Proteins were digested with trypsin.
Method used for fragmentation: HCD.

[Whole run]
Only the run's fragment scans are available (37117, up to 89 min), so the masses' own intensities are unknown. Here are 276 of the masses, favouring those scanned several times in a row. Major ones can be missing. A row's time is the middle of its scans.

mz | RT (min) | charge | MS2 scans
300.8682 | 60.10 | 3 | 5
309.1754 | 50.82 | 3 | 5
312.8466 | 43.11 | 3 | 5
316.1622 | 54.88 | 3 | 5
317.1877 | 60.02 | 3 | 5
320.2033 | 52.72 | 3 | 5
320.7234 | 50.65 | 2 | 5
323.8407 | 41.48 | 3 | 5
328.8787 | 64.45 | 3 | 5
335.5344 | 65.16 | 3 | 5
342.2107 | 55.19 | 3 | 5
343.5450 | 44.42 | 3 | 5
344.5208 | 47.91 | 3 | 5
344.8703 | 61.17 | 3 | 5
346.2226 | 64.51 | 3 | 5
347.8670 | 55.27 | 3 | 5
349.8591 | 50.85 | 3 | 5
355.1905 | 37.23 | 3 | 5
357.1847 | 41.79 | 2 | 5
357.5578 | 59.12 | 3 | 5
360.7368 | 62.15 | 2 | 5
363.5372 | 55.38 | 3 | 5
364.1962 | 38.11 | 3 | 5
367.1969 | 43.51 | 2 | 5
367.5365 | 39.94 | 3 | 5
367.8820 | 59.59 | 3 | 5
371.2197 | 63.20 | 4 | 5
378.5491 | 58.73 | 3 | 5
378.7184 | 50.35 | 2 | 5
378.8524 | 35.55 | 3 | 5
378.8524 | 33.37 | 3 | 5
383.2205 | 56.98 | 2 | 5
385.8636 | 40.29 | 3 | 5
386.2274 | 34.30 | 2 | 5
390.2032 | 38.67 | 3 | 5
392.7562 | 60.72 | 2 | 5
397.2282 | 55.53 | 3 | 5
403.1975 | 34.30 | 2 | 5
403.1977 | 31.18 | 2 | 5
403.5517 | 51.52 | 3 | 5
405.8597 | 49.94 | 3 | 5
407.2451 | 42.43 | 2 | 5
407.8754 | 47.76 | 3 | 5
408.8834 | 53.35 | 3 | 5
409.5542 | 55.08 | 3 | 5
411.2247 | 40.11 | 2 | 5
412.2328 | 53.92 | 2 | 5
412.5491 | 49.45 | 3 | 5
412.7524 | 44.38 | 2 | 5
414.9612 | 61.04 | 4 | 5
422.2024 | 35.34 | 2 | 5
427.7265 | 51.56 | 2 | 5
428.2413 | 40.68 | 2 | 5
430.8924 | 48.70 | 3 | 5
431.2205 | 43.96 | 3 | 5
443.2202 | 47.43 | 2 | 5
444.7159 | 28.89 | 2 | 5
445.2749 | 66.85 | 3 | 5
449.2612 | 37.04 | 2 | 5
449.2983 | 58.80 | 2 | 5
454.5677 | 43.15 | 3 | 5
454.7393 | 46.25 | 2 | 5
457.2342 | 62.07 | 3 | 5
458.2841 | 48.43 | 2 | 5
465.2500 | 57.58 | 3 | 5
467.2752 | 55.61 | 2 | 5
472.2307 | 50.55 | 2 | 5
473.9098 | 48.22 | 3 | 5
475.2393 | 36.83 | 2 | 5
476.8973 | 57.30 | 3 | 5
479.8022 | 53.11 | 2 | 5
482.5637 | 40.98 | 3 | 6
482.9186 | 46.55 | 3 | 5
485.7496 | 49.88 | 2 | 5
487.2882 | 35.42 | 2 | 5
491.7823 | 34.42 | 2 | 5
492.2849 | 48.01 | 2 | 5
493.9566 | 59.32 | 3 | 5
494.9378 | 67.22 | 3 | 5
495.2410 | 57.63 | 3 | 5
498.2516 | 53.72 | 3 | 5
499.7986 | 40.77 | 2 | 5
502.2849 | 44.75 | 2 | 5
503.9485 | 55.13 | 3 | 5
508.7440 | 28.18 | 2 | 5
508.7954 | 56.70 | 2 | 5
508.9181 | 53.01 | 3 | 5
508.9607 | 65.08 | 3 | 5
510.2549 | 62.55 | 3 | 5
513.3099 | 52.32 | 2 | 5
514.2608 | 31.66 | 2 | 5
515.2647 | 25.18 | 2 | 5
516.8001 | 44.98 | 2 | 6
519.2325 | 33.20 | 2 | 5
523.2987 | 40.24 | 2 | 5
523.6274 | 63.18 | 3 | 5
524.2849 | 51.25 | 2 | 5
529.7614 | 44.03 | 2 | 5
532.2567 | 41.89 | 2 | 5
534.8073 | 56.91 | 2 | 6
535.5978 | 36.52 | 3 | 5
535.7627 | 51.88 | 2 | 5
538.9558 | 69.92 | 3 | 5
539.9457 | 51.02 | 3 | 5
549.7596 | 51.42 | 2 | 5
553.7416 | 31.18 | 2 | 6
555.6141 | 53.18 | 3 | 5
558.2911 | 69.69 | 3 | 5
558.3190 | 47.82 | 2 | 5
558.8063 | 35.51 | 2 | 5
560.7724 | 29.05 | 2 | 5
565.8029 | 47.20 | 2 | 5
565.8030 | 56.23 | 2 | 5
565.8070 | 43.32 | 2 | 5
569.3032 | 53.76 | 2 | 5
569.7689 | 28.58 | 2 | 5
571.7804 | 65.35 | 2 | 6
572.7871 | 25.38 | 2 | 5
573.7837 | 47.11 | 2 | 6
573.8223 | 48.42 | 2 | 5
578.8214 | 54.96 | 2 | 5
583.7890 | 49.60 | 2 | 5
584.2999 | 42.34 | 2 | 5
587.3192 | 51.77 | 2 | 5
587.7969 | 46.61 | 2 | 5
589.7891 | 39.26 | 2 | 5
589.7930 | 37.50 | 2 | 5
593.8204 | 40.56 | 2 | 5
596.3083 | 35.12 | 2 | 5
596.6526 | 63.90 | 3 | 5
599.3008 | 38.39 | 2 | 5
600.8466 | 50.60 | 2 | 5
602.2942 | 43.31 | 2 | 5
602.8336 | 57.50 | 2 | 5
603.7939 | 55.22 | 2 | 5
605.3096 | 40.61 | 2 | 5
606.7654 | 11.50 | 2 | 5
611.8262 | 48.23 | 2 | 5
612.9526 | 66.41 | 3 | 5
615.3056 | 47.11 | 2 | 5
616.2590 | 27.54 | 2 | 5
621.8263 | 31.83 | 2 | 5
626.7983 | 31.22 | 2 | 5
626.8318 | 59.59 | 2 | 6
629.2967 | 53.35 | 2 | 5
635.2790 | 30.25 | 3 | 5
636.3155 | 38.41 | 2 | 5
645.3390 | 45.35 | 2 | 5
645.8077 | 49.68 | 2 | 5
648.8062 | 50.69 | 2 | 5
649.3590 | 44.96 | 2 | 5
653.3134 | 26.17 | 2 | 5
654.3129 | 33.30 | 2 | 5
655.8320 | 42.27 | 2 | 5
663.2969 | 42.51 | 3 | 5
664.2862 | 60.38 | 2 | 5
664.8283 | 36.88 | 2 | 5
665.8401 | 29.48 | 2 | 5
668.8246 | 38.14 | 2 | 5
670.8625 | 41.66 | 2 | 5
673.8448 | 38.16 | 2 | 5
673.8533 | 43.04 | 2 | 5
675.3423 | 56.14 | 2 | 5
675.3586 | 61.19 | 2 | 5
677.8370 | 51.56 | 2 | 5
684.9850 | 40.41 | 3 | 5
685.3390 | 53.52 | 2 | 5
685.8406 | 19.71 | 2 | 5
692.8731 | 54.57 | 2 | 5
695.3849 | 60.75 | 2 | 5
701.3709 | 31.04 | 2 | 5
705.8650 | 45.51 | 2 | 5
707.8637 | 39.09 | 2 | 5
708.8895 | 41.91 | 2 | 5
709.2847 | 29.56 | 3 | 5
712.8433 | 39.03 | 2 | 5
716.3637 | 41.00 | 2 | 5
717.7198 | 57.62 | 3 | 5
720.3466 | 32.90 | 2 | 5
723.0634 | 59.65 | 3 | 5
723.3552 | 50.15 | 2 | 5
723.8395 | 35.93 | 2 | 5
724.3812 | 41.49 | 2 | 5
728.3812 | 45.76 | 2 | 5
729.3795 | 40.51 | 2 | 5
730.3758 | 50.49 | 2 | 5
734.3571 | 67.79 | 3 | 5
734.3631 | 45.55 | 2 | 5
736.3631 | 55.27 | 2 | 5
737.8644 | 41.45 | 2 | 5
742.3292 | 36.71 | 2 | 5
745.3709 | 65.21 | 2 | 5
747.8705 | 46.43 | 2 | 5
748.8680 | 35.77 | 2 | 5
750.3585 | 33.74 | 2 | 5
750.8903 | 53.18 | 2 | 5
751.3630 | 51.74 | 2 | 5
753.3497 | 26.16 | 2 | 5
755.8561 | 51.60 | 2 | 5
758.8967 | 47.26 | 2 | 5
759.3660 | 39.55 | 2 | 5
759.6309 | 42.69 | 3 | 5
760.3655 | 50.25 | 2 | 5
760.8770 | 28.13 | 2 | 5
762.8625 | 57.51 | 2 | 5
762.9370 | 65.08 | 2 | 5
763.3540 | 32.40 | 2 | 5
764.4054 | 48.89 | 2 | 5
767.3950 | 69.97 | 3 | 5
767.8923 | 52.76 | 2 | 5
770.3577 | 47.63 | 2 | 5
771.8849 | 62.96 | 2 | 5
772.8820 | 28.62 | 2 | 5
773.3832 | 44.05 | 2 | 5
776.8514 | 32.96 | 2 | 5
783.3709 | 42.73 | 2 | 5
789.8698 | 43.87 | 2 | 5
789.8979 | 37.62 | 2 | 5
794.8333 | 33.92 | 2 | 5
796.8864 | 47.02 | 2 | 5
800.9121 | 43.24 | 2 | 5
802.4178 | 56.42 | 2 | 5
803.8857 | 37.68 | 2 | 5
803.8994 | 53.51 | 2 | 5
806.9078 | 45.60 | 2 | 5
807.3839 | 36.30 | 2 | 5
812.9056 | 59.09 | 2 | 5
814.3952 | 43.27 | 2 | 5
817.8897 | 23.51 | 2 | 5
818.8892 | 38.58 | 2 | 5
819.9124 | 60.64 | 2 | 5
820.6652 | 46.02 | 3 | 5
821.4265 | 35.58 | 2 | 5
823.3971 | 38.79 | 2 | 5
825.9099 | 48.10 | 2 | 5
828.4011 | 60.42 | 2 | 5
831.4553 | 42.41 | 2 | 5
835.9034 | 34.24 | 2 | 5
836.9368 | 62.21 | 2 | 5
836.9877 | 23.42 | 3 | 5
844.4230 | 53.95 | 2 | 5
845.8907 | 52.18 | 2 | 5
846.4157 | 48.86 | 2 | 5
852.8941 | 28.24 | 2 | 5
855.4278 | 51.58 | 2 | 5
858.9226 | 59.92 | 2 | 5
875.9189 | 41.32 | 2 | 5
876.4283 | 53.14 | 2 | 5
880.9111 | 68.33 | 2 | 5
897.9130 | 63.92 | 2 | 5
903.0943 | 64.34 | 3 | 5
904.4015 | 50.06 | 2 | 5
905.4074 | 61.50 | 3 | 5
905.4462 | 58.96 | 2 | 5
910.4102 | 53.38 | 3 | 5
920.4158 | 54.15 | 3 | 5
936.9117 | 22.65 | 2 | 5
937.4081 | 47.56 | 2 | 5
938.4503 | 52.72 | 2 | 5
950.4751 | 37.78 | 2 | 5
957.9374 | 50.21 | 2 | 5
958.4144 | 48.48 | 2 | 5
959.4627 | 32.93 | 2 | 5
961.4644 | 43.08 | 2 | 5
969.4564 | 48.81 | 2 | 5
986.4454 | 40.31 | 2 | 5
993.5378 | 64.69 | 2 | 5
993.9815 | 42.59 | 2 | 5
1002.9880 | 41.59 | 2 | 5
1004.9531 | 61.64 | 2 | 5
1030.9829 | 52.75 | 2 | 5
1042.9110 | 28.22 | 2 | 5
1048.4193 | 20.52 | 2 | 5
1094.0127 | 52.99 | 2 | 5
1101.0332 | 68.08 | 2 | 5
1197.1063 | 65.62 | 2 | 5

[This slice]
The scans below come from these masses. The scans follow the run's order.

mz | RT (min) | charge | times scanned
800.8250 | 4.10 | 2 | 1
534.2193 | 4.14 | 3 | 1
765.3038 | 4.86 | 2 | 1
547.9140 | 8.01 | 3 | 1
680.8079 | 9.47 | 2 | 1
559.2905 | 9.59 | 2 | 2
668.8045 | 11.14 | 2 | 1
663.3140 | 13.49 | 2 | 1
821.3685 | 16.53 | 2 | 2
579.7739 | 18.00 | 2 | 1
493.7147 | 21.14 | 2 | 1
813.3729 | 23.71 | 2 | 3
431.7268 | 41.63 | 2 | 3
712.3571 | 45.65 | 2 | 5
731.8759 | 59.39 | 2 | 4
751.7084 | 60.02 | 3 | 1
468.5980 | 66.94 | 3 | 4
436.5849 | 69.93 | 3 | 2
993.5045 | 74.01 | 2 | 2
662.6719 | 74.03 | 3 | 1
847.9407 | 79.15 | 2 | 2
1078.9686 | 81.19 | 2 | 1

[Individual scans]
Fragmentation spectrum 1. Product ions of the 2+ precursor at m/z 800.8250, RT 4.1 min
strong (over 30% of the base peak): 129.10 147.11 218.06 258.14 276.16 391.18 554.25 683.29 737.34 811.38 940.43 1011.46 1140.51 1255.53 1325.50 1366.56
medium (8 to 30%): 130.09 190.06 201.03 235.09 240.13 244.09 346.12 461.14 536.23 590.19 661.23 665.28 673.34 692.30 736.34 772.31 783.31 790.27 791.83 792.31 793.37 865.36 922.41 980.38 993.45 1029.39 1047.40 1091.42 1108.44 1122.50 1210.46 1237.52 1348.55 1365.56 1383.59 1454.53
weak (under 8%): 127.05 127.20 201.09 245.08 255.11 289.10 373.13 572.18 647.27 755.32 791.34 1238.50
Ranked matches:
#1 GC(+57.02)QDEAEKEYDEK | 99%
Peaks accounted for: 147.11 y1, 276.16 y2, 391.18 y3, 554.25 y4, 683.29 y5, 811.38 y6, 940.43 y7, 1011.46 y8, 1140.51 y9, 1255.53 y10, 1383.59 y11, 692.30 y11++, 772.31 y12++, 218.06 b2, 346.12 b3, 461.14 b4, 590.19 b5, 661.23 b6, 790.27 b7, 1047.40 b9, 1210.46 b10, 1325.50 b11, 1454.53 b12, 129.10 y1-H2O, 130.09 y1-NH3, 258.14 y2-H2O, 536.23 y4-H2O, 665.28 y5-H2O, 793.37 y6-H2O, 922.41 y7-H2O, 993.45 y8-H2O, 1122.50 y9-H2O, 1237.52 y10-H2O, 1238.50 y10-NH3, 1366.56 y11-NH3, 572.18 b5-H2O, 1029.39 b9-H2O, 190.06 a2, 792.31 p-NH3++, 201.09 internal-EA, 244.09 internal-QD, 245.08 internal-DE, 289.10 internal-C(+57.02)Q, 373.13 internal-QDE

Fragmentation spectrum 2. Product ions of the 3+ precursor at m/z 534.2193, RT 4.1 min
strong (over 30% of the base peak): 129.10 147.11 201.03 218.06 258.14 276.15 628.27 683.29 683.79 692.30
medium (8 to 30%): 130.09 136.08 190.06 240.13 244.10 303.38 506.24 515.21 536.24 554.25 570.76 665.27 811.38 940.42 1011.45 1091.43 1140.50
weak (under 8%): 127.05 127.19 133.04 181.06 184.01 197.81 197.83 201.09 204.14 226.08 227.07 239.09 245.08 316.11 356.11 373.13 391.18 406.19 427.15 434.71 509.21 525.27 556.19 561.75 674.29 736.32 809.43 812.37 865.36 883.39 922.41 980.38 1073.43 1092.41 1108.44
Same neutral mass as scan 1, at another charge and at about the same time. Recurring here: that scan's y3, y4, y5, y6, y7, y8, y9 and y11++.
Ranked matches:
#1 GC(+57.02)QDEAEKEYDEK | 99%
Peaks accounted for: 147.11 y1, 276.15 y2, 391.18 y3, 554.25 y4, 683.29 y5, 811.38 y6, 406.19 y6++, 940.42 y7, 1011.45 y8, 506.24 y8++, 1140.50 y9, 570.76 y9++, 628.27 y10++, 692.30 y11++, 515.21 y12+++, 218.06 b2, 129.10 y1-H2O, 130.09 y1-NH3, 258.14 y2-H2O, 536.24 y4-H2O, 665.27 y5-H2O, 922.41 y7-H2O, 561.75 y9-H2O++, 683.79 y11-NH3++, 190.06 a2, 201.09 internal-EA, 227.07 internal-DE-H2O, 244.10 internal-QD, 245.08 internal-DE, 316.11 internal-DEA, 133.04 imm(C(cam)), 136.08 imm(Y)

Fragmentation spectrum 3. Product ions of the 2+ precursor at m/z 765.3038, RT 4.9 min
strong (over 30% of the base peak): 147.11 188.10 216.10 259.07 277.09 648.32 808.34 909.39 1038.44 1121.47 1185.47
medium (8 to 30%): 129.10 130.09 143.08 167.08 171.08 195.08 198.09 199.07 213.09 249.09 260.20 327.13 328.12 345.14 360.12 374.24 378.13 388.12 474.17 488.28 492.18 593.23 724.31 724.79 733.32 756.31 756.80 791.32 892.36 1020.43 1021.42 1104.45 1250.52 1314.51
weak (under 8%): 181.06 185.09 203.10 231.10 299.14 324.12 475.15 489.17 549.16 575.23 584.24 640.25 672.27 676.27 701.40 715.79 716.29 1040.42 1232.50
Ranked matches:
#1 NTEM(+15.99)ETC(+57.02)C(+57.02)NNIK | 99%
Peaks accounted for: 147.11 y1, 260.20 y2, 374.24 y3, 488.28 y4, 648.32 y5, 808.34 y6, 909.39 y7, 1038.44 y8, 1185.47 y9, 593.23 y9++, 1314.51 y10, 216.10 b2, 345.14 b3, 492.18 b4, 129.10 y1-H2O, 130.09 y1-NH3, 791.32 y6-NH3, 892.36 y7-NH3, 1020.43 y8-H2O, 1021.42 y8-NH3, 1121.47 y9-CH4SO, 584.24 y9-H2O++, 1250.52 y10-CH4SO, 198.09 b2-H2O, 199.07 b2-NH3, 327.13 b3-H2O, 328.12 b3-NH3, 474.17 b4-H2O, 475.15 b4-NH3, 188.10 a2, 203.10 internal-TE-CO, 213.09 internal-TE-H2O, 231.10 internal-TE, 249.09 internal-EM(+15.99)-CO, 259.07 internal-EM(+15.99)-H2O, 277.09 internal-EM(+15.99), 549.16 internal-C(+57.02)C(+57.02)NN

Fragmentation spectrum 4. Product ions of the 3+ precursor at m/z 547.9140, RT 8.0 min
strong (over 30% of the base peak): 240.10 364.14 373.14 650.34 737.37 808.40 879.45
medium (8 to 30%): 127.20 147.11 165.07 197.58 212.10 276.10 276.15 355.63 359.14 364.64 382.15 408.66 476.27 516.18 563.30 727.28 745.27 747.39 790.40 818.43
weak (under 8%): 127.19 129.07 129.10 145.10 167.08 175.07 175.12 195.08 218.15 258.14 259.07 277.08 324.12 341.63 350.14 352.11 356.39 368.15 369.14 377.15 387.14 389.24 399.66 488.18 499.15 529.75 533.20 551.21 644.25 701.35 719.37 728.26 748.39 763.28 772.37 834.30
Ranked matches:
#1 EQEM(+15.99)QTAASSSSLEK | 99%
Peaks accounted for: 147.11 y1, 276.15 y2, 389.24 y3, 476.27 y4, 563.30 y5, 650.34 y6, 737.37 y7, 808.40 y8, 879.45 y9, 763.28 b6, 129.10 y1-H2O, 258.14 y2-H2O, 790.40 y8-H2O, 240.10 b2-H2O, 369.14 b3-H2O, 516.18 b4-H2O, 745.27 b6-H2O, 175.07 internal-SS, 259.07 internal-EM(+15.99)-H2O, 276.10 internal-M(+15.99)Q, 277.08 internal-EM(+15.99), 377.15 internal-M(+15.99)QT, 533.20 internal-QEM(+15.99)Q

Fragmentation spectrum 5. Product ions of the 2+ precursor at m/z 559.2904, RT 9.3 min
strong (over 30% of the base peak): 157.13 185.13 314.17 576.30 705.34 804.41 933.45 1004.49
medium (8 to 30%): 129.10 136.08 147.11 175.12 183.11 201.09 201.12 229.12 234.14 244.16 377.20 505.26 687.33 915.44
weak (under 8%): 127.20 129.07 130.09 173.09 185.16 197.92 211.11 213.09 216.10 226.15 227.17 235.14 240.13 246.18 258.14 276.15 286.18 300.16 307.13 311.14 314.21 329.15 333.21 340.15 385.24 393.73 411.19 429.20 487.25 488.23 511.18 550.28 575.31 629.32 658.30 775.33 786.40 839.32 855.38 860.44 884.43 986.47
Ranked matches:
#1 IAEVEAQTEK | 99%
Peaks accounted for: 147.11 y1, 276.15 y2, 377.20 y3, 505.26 y4, 576.30 y5, 705.34 y6, 804.41 y7, 933.45 y8, 1004.49 y9, 185.13 b2, 314.17 b3, 129.10 y1-H2O, 130.09 y1-NH3, 258.14 y2-H2O, 487.25 y4-H2O, 488.23 y4-NH3, 687.33 y6-H2O, 786.40 y7-H2O, 915.44 y8-H2O, 986.47 y9-H2O, 157.13 a2, 286.18 a3, 550.28 p-H2O++, 173.09 internal-AE-CO, 201.09 internal-AE, 201.12 internal-EV-CO, 211.11 internal-EV-H2O, 229.12 internal-EV, 300.16 internal-AEV, 311.14 internal-EAQ-H2O, 329.15 internal-EAQ, 429.20 internal-AEVE

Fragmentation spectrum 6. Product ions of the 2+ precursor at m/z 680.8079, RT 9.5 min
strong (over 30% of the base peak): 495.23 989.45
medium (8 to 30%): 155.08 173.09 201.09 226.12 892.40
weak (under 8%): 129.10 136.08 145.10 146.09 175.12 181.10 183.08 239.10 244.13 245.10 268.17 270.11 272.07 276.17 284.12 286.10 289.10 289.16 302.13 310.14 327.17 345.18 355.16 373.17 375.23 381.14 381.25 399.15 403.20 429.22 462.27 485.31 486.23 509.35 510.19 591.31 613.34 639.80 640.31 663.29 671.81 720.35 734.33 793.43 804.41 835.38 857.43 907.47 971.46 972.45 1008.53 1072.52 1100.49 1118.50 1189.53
Ranked matches:
#1 QC(+57.02)TNPM(+15.99)PLNGGR | 90%
Peaks accounted for: 175.12 y1, 289.16 y3, 403.20 y4, 613.34 y6, 857.43 y8, 429.22 y8++, 1072.52 y10, 289.10 b2, 793.43 y8-CH4SO, 907.47 y9-CH4SO, 1008.53 y10-CH4SO, 272.07 b2-NH3, 671.81 p-H2O++

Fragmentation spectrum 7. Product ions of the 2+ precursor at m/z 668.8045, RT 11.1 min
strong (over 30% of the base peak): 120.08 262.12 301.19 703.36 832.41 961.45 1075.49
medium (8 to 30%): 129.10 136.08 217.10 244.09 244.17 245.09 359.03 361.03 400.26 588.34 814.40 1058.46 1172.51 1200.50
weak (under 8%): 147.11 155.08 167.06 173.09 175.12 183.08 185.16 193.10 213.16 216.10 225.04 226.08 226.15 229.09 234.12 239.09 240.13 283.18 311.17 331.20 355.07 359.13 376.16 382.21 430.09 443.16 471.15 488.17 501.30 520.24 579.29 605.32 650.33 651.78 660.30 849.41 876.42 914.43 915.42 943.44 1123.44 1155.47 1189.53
Ranked matches:
#1 FNNEEDSTVGPK | 99%
Peaks accounted for: 147.11 y1, 244.17 y2, 301.19 y3, 400.26 y4, 501.30 y5, 588.34 y6, 703.36 y7, 832.41 y8, 961.45 y9, 1075.49 y10, 1189.53 y11, 262.12 b2, 376.16 b3, 129.10 y1-H2O, 226.15 y2-H2O, 283.18 y3-H2O, 814.40 y8-H2O, 943.44 y9-H2O, 1058.46 y10-NH3, 245.09 b2-NH3, 359.13 b3-NH3, 488.17 b4-NH3, 234.12 a2, 660.30 p-NH3++, 155.08 internal-GP, 216.10 internal-NE-CO, 226.08 internal-NE-H2O, 229.09 internal-NN, 244.09 internal-NE, 120.08 imm(F)

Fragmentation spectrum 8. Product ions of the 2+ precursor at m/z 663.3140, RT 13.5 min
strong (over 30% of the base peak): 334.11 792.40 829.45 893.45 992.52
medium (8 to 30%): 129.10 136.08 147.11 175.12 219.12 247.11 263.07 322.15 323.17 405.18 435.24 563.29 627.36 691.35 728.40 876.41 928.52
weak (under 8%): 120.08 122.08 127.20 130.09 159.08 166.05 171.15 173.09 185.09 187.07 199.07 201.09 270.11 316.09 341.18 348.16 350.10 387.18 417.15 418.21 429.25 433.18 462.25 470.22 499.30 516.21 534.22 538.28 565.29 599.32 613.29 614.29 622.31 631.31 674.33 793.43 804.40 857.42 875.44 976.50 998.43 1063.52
Ranked matches:
#1 ADM(+15.99)VTTQQLM(+15.99)R | 99%
Peaks accounted for: 175.12 y1, 322.15 y2, 435.24 y3, 563.29 y4, 691.35 y5, 792.40 y6, 893.45 y7, 992.52 y8, 187.07 b2, 334.11 b3, 433.18 b4, 534.22 b5, 418.21 y3-NH3, 499.30 y4-CH4SO, 627.36 y5-CH4SO, 674.33 y5-NH3, 728.40 y6-CH4SO, 829.45 y7-CH4SO, 875.44 y7-H2O, 876.41 y7-NH3, 928.52 y8-CH4SO, 270.11 b3-CH4SO, 316.09 b3-H2O, 470.22 b5-CH4SO, 516.21 b5-H2O, 159.08 a2, 405.18 a4, 631.31 p-CH4SO++, 219.12 internal-M(+15.99)V-CO, 247.11 internal-M(+15.99)V, 263.07 internal-DM(+15.99), 348.16 internal-M(+15.99)VT

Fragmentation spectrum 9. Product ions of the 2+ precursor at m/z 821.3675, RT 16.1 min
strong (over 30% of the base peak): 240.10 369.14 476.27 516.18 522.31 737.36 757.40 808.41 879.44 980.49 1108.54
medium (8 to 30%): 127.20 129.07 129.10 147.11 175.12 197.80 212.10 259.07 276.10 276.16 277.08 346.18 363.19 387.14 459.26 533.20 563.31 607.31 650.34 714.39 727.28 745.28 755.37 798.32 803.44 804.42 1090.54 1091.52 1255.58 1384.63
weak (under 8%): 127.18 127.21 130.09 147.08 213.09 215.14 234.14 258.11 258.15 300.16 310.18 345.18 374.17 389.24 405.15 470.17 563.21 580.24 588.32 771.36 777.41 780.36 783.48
The same neutral mass as scan 4, in a different charge state, but 8 min later. Recurring here: scan 4's y2, y3, y4, y5, y6, y7, y8 and y9.
Ranked matches:
#1 EQEM(+15.99)QTAASSSSLEK | 99%
Peaks accounted for: 147.11 y1, 276.16 y2, 389.24 y3, 476.27 y4, 563.31 y5, 650.34 y6, 737.36 y7, 808.41 y8, 879.44 y9, 980.49 y10, 1108.54 y11, 1255.58 y12, 1384.63 y13, 258.11 b2, 129.10 y1-H2O, 130.09 y1-NH3, 258.15 y2-H2O, 1090.54 y11-H2O, 1091.52 y11-NH3, 240.10 b2-H2O, 369.14 b3-H2O, 516.18 b4-H2O, 745.28 b6-H2O, 259.07 internal-EM(+15.99)-H2O, 276.10 internal-M(+15.99)Q, 277.08 internal-EM(+15.99), 405.15 internal-QEM(+15.99), 533.20 internal-QEM(+15.99)Q

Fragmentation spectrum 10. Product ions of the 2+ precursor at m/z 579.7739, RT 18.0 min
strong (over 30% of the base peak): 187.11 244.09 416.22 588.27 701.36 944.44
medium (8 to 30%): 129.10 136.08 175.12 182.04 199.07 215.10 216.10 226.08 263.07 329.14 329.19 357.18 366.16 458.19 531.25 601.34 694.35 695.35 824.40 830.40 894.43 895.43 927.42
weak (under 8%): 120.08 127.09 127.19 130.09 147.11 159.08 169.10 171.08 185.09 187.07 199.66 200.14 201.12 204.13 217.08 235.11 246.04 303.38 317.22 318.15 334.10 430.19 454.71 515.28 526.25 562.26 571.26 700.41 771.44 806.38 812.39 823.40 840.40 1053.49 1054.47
Ranked matches:
#1 DVNELGDSGPR | 99%
Peaks accounted for: 175.12 y1, 329.19 y3, 416.22 y4, 531.25 y5, 588.27 y6, 701.36 y7, 830.40 y8, 944.44 y9, 215.10 b2, 329.14 b3, 458.19 b4, 812.39 y8-H2O, 927.42 y9-NH3, 187.11 a2, 430.19 a4, 571.26 p-NH3++, 216.10 internal-NE-CO, 226.08 internal-NE-H2O, 244.09 internal-NE, 357.18 internal-NEL

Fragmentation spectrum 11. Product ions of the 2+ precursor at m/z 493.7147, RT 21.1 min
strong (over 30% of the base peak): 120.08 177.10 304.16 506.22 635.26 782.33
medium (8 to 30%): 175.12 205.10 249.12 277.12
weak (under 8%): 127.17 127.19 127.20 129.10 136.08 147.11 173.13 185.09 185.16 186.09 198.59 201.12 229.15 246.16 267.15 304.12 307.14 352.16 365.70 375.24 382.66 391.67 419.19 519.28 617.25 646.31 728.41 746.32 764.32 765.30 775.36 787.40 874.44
Ranked matches:
#1 GFFESDER | 99%
Peaks accounted for: 175.12 y1, 304.16 y2, 419.19 y3, 506.22 y4, 635.26 y5, 782.33 y6, 391.67 y6++, 205.10 b2, 352.16 b3, 617.25 y5-H2O, 764.32 y6-H2O, 765.30 y6-NH3, 382.66 y6-H2O++, 177.10 a2, 249.12 internal-FE-CO, 277.12 internal-FE, 120.08 imm(F)

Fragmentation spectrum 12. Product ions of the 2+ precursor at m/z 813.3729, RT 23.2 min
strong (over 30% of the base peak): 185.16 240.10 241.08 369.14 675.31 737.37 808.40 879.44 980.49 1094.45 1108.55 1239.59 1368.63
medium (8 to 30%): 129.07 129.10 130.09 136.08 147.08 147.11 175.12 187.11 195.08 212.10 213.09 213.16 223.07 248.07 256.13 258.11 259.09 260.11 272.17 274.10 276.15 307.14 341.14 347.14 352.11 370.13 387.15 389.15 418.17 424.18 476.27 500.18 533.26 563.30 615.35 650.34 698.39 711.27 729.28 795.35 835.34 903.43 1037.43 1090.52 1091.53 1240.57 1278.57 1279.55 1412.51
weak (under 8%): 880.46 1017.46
Against scan 4, the neutral mass is about 15.99 Da lighter. Shared peaks include that scan's y1, y2, y4, y5, y6, y7, y8 and y9.
Ranked matches:
#1 EQEMQTAASSSSLEK | 99%
Peaks accounted for: 147.11 y1, 276.15 y2, 476.27 y4, 563.30 y5, 650.34 y6, 737.37 y7, 808.40 y8, 879.44 y9, 980.49 y10, 1108.55 y11, 1239.59 y12, 1368.63 y13, 258.11 b2, 387.15 b3, 129.10 y1-H2O, 130.09 y1-NH3, 1091.53 y11-NH3, 240.10 b2-H2O, 241.08 b2-NH3, 369.14 b3-H2O, 370.13 b3-NH3, 500.18 b4-H2O, 729.28 b6-H2O, 260.11 internal-MQ, 389.15 internal-QEM

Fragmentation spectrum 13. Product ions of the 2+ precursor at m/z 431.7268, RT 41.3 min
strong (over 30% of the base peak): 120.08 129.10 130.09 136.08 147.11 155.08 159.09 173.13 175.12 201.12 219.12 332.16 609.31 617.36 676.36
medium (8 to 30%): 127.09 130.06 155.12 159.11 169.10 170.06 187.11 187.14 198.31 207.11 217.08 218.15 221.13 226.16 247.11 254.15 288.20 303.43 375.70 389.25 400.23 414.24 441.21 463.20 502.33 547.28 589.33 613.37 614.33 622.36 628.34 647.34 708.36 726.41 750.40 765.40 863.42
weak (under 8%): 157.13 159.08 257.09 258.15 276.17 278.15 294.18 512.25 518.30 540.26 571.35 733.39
Ranked matches:
#1 PGVPAYMK | 99%
Peaks accounted for: 147.11 y1, 278.15 y2, 441.21 y3, 512.25 y4, 609.31 y5, 765.40 y7, 155.08 b2, 254.15 b3, 129.10 y1-H2O, 130.09 y1-NH3, 127.09 a2, 226.16 a3, 332.16 internal-PAY, 463.20 internal-PAYM, 136.08 imm(Y)

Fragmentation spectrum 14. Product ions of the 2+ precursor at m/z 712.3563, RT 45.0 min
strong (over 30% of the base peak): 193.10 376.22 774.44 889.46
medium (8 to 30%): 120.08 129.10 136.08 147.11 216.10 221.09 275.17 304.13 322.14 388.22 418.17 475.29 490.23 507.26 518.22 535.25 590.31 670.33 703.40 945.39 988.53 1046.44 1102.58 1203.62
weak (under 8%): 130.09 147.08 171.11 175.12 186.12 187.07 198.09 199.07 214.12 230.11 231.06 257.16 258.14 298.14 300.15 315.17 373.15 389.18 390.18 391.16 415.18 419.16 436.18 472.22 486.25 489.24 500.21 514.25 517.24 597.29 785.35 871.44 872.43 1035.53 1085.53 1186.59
Ranked matches:
#1 GYTNVDALDVTQK | 99%
Peaks accounted for: 147.11 y1, 275.17 y2, 376.22 y3, 475.29 y4, 590.31 y5, 703.40 y6, 774.44 y7, 889.46 y8, 988.53 y9, 1102.58 y10, 1203.62 y11, 221.09 b2, 322.14 b3, 436.18 b4, 535.25 b5, 129.10 y1-H2O, 130.09 y1-NH3, 257.16 y2-H2O, 258.14 y2-NH3, 872.43 y8-NH3, 486.25 y9-NH3++, 1186.59 y11-NH3, 304.13 b3-H2O, 418.17 b4-H2O, 419.16 b4-NH3, 517.24 b5-H2O, 518.22 b5-NH3, 193.10 a2, 186.12 internal-NV-CO, 187.07 internal-DA, 198.09 internal-TN-H2O, 214.12 internal-NV, 216.10 internal-TN, 230.11 internal-TQ, 300.15 internal-DAL, 315.17 internal-TNV, 415.18 internal-DALD, 136.08 imm(Y)

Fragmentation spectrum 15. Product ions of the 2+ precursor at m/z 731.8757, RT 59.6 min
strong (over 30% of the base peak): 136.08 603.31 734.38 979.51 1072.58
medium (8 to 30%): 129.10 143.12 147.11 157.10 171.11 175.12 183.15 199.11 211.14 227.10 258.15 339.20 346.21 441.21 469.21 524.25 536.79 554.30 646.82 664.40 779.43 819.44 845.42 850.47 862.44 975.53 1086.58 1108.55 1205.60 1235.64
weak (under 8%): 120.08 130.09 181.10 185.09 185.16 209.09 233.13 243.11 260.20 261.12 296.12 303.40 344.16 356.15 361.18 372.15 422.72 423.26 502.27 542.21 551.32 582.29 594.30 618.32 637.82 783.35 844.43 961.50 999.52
Ranked matches:
#1 GLSPEEADLQYLK | 99%
Peaks accounted for: 147.11 y1, 260.20 y2, 423.26 y3, 551.32 y4, 664.40 y5, 779.43 y6, 850.47 y7, 979.51 y8, 1108.55 y9, 1205.60 y10, 603.31 y10++, 646.82 y11++, 171.11 b2, 258.15 b3, 129.10 y1-H2O, 130.09 y1-NH3, 961.50 y8-H2O, 594.30 y10-H2O++, 637.82 y11-H2O++, 143.12 a2, 356.15 internal-PEE, 542.21 internal-PEEAD, 136.08 imm(Y)

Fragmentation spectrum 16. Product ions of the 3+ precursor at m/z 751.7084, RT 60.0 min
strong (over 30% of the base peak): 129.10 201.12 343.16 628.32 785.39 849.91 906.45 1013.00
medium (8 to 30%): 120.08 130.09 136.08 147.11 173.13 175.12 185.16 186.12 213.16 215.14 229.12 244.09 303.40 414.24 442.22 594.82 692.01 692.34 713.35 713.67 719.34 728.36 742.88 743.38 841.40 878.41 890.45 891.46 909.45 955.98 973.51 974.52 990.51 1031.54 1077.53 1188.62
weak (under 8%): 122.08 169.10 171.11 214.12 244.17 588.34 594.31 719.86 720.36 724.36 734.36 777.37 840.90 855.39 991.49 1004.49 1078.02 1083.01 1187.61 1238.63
Ranked matches:
#1 VENVLENAEPSPDRDALQTR | 99%
Peaks accounted for: 175.12 y1, 588.34 y5, 628.32 y11++, 728.36 y13++, 785.39 y14++, 849.91 y15++, 906.45 y16++, 955.98 y17++, 1013.00 y18++, 1077.53 y19++, 229.12 b2, 343.16 b3, 840.90 y15-H2O++, 841.40 y15-NH3++, 1004.49 y18-NH3++, 201.12 a2, 185.16 internal-VL-CO, 186.12 internal-NV-CO, 213.16 internal-VL, 214.12 internal-NV, 244.09 internal-EN, 414.24 internal-ALQT

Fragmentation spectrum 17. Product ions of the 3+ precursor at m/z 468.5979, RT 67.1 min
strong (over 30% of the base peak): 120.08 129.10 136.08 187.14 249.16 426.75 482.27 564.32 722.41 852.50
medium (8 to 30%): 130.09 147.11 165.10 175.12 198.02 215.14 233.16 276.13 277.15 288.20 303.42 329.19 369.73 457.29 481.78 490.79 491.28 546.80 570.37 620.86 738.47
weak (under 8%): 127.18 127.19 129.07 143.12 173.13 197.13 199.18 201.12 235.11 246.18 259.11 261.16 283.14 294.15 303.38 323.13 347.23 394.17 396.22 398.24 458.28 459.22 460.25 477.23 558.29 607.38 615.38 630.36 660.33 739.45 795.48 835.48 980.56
Ranked matches: no reliable match

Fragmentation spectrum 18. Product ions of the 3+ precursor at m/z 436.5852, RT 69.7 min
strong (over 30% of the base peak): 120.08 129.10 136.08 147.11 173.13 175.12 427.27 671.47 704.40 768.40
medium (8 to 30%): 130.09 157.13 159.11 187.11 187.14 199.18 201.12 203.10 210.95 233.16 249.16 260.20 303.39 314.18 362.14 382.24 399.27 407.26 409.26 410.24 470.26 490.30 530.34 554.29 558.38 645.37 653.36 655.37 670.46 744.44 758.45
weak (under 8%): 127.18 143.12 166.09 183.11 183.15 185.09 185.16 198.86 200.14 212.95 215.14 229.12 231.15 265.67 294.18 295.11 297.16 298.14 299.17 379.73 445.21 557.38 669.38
Ranked matches:
#1 KANLLDVM(+15.99)FIK | 99%
Peaks accounted for: 147.11 y1, 260.20 y2, 407.26 y3, 554.29 y4, 653.36 y5, 768.40 y6, 200.14 b2, 314.18 b3, 427.27 b4, 655.37 b6, 129.10 y1-H2O, 130.09 y1-NH3, 704.40 y6-CH4SO, 183.11 b2-NH3, 297.16 b3-NH3, 409.26 b4-H2O, 410.24 b4-NH3, 399.27 a4, 299.17 internal-ANL, 362.14 internal-DVM(+15.99), 120.08 imm(F)

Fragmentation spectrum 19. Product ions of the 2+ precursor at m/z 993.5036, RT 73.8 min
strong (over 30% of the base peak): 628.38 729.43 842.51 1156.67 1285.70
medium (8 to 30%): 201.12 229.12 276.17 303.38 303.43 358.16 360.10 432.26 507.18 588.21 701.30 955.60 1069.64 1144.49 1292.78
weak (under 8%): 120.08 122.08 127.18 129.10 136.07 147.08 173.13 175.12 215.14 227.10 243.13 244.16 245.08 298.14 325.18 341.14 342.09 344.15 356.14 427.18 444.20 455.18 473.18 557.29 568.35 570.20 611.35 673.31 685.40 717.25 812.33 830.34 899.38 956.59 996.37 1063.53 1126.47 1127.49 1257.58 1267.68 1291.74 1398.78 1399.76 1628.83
Ranked matches:
#1 DIEDDIESNLLTPVGVTR | 99%
Peaks accounted for: 175.12 y1, 276.17 y2, 432.26 y4, 628.38 y6, 729.43 y7, 842.51 y8, 955.60 y9, 1069.64 y10, 1156.67 y11, 1285.70 y12, 1398.78 y13, 1628.83 y15, 229.12 b2, 358.16 b3, 473.18 b4, 588.21 b5, 701.30 b6, 830.34 b7, 1144.49 b10, 1257.58 b11, 611.35 y6-NH3, 1267.68 y12-H2O, 455.18 b4-H2O, 570.20 b5-H2O, 812.33 b7-H2O, 899.38 b8-H2O, 1127.49 b10-NH3, 201.12 a2, 215.14 internal-LT, 243.13 internal-IE, 245.08 internal-ED, 342.09 internal-EDD-H2O, 344.15 internal-DDI, 360.10 internal-EDD

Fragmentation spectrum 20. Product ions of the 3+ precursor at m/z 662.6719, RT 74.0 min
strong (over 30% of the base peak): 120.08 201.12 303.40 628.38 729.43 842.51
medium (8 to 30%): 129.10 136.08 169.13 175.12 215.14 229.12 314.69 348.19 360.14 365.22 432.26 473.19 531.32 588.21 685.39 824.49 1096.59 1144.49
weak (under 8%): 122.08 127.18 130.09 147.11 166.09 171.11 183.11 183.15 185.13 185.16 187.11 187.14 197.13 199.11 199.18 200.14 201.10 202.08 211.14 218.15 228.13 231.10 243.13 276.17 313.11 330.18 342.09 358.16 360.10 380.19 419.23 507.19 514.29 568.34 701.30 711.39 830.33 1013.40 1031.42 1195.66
The same neutral mass as scan 19, in a different charge state and at about the same time. The peaks in common include scan 19's b7, b10, y1, y2, y4, y6, y7 and y8.
Ranked matches:
#1 DIEDDIESNLLTPVGVTR | 99%
Peaks accounted for: 175.12 y1, 276.17 y2, 432.26 y4, 531.32 y5, 628.38 y6, 314.69 y6++, 729.43 y7, 365.22 y7++, 842.51 y8, 229.12 b2, 358.16 b3, 473.19 b4, 588.21 b5, 701.30 b6, 830.33 b7, 1031.42 b9, 1144.49 b10, 514.29 y5-NH3, 824.49 y8-H2O, 1013.40 b9-H2O, 201.12 a2, 169.13 internal-PV-CO, 171.11 internal-TP-CO, 187.14 internal-LT-CO, 197.13 internal-PV, 199.11 internal-TP, 200.14 internal-NL-CO, 202.08 internal-SN, 215.14 internal-LT, 228.13 internal-NL, 243.13 internal-IE

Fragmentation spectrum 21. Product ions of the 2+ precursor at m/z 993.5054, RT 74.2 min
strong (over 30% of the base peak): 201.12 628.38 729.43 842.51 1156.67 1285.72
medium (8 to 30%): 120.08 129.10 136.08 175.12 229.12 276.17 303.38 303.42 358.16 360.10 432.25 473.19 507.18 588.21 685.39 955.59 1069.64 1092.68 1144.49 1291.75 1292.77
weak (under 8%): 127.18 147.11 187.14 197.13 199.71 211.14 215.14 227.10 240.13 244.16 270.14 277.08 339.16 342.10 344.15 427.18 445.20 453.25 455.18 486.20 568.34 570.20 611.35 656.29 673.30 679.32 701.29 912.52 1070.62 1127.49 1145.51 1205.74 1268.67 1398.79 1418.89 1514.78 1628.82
Same neutral mass as scan 20, at another charge and at about the same time. The peaks in common include that scan's b6, b10, y1, y2, y4, y6, y7 and y8.
Ranked matches:
#1 DIEDDIESNLLTPVGVTR | 99%
Peaks accounted for: 175.12 y1, 276.17 y2, 432.25 y4, 628.38 y6, 729.43 y7, 842.51 y8, 955.59 y9, 1069.64 y10, 1156.67 y11, 1285.72 y12, 1398.79 y13, 229.12 b2, 358.16 b3, 473.19 b4, 588.21 b5, 701.29 b6, 1144.49 b10, 611.35 y6-NH3, 1268.67 y12-NH3, 455.18 b4-H2O, 570.20 b5-H2O, 201.12 a2, 673.30 a6, 187.14 internal-LT-CO, 197.13 internal-PV, 215.14 internal-LT, 342.10 internal-EDD-H2O, 344.15 internal-DDI, 360.10 internal-EDD

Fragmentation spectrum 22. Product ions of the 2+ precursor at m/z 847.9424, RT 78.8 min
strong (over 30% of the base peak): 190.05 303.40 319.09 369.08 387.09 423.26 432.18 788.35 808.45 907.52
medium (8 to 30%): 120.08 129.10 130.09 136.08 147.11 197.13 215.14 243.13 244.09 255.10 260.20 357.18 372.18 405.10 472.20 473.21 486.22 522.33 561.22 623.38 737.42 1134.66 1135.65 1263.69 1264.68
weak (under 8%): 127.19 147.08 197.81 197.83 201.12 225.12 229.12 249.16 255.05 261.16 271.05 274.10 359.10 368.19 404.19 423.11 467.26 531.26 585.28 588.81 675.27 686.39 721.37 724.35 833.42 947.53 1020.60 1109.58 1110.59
Ranked matches:
#1 (+42.01)-M(+15.99)ELENIVANTVYLK | 99%
Peaks accounted for: 147.11 y1, 260.20 y2, 423.26 y3, 522.33 y4, 623.38 y5, 737.42 y6, 808.45 y7, 907.52 y8, 1020.60 y9, 1134.66 y10, 1263.69 y11, 190.05 b1, 319.09 b2, 432.18 b3, 561.22 b4, 675.27 b5, 788.35 b6, 129.10 y1-H2O, 130.09 y1-NH3, 255.10 b2-CH4SO, 724.35 b6-CH4SO, 404.19 a3, 201.12 internal-TV, 215.14 internal-EL-CO, 225.12 internal-EL-H2O, 243.13 internal-EL, 244.09 internal-EN, 357.18 internal-LEN, 372.18 internal-ELE, 486.22 internal-ELEN, 136.08 imm(Y)

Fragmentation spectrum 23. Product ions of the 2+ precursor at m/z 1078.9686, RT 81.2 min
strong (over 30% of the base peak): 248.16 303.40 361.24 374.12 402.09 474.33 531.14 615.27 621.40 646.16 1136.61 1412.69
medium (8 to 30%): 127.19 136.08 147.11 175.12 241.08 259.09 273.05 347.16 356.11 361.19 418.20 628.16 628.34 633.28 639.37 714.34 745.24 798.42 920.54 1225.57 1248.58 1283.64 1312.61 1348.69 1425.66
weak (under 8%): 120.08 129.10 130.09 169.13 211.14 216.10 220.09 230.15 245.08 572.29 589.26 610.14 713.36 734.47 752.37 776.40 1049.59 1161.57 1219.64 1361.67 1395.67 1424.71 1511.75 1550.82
Ranked matches:
#1 C(+39.99)EEEDVEM(+15.99)SEDAIFLLTK | 75%
Peaks accounted for: 147.11 y1, 248.16 y2, 361.24 y3, 474.33 y4, 621.40 y5, 734.47 y6, 920.54 y8, 1049.59 y9, 1136.61 y10, 1283.64 y11, 1412.69 y12, 1511.75 y13, 273.05 b2, 402.09 b3, 531.14 b4, 646.16 b5, 745.24 b6, 129.10 y1-H2O, 130.09 y1-NH3, 230.15 y2-H2O, 1348.69 y12-CH4SO, 1395.67 y12-NH3, 628.16 b5-H2O, 241.08 internal-EE-H2O, 245.08 internal-ED, 259.09 internal-EE, 356.11 internal-EED-H2O, 374.12 internal-EED, 120.08 imm(F)

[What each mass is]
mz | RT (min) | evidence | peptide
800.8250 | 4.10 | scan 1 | GC(+57.02)QDEAEKEYDEK
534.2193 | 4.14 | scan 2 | GC(+57.02)QDEAEKEYDEK
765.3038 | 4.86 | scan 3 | NTEM(+15.99)ETC(+57.02)C(+57.02)NNIK
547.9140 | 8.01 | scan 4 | EQEM(+15.99)QTAASSSSLEK
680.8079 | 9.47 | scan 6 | QC(+57.02)TNPM(+15.99)PLNGGR
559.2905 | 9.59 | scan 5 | IAEVEAQTEK
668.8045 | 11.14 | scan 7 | FNNEEDSTVGPK
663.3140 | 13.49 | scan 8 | ADM(+15.99)VTTQQLM(+15.99)R
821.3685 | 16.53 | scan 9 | EQEM(+15.99)QTAASSSSLEK
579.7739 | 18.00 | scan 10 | DVNELGDSGPR
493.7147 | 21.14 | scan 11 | GFFESDER
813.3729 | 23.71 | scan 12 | EQEMQTAASSSSLEK
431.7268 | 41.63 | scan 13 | PGVPAYMK
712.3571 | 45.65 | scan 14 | GYTNVDALDVTQK
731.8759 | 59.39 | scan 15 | GLSPEEADLQYLK
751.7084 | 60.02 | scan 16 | VENVLENAEPSPDRDALQTR
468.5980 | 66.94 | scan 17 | no label
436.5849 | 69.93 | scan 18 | KANLLDVM(+15.99)FIK
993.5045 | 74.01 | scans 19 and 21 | DIEDDIESNLLTPVGVTR
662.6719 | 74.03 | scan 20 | DIEDDIESNLLTPVGVTR
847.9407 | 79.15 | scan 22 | (+42.01)-M(+15.99)ELENIVANTVYLK
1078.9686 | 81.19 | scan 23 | C(+39.99)EEEDVEM(+15.99)SEDAIFLLTK (uncertain)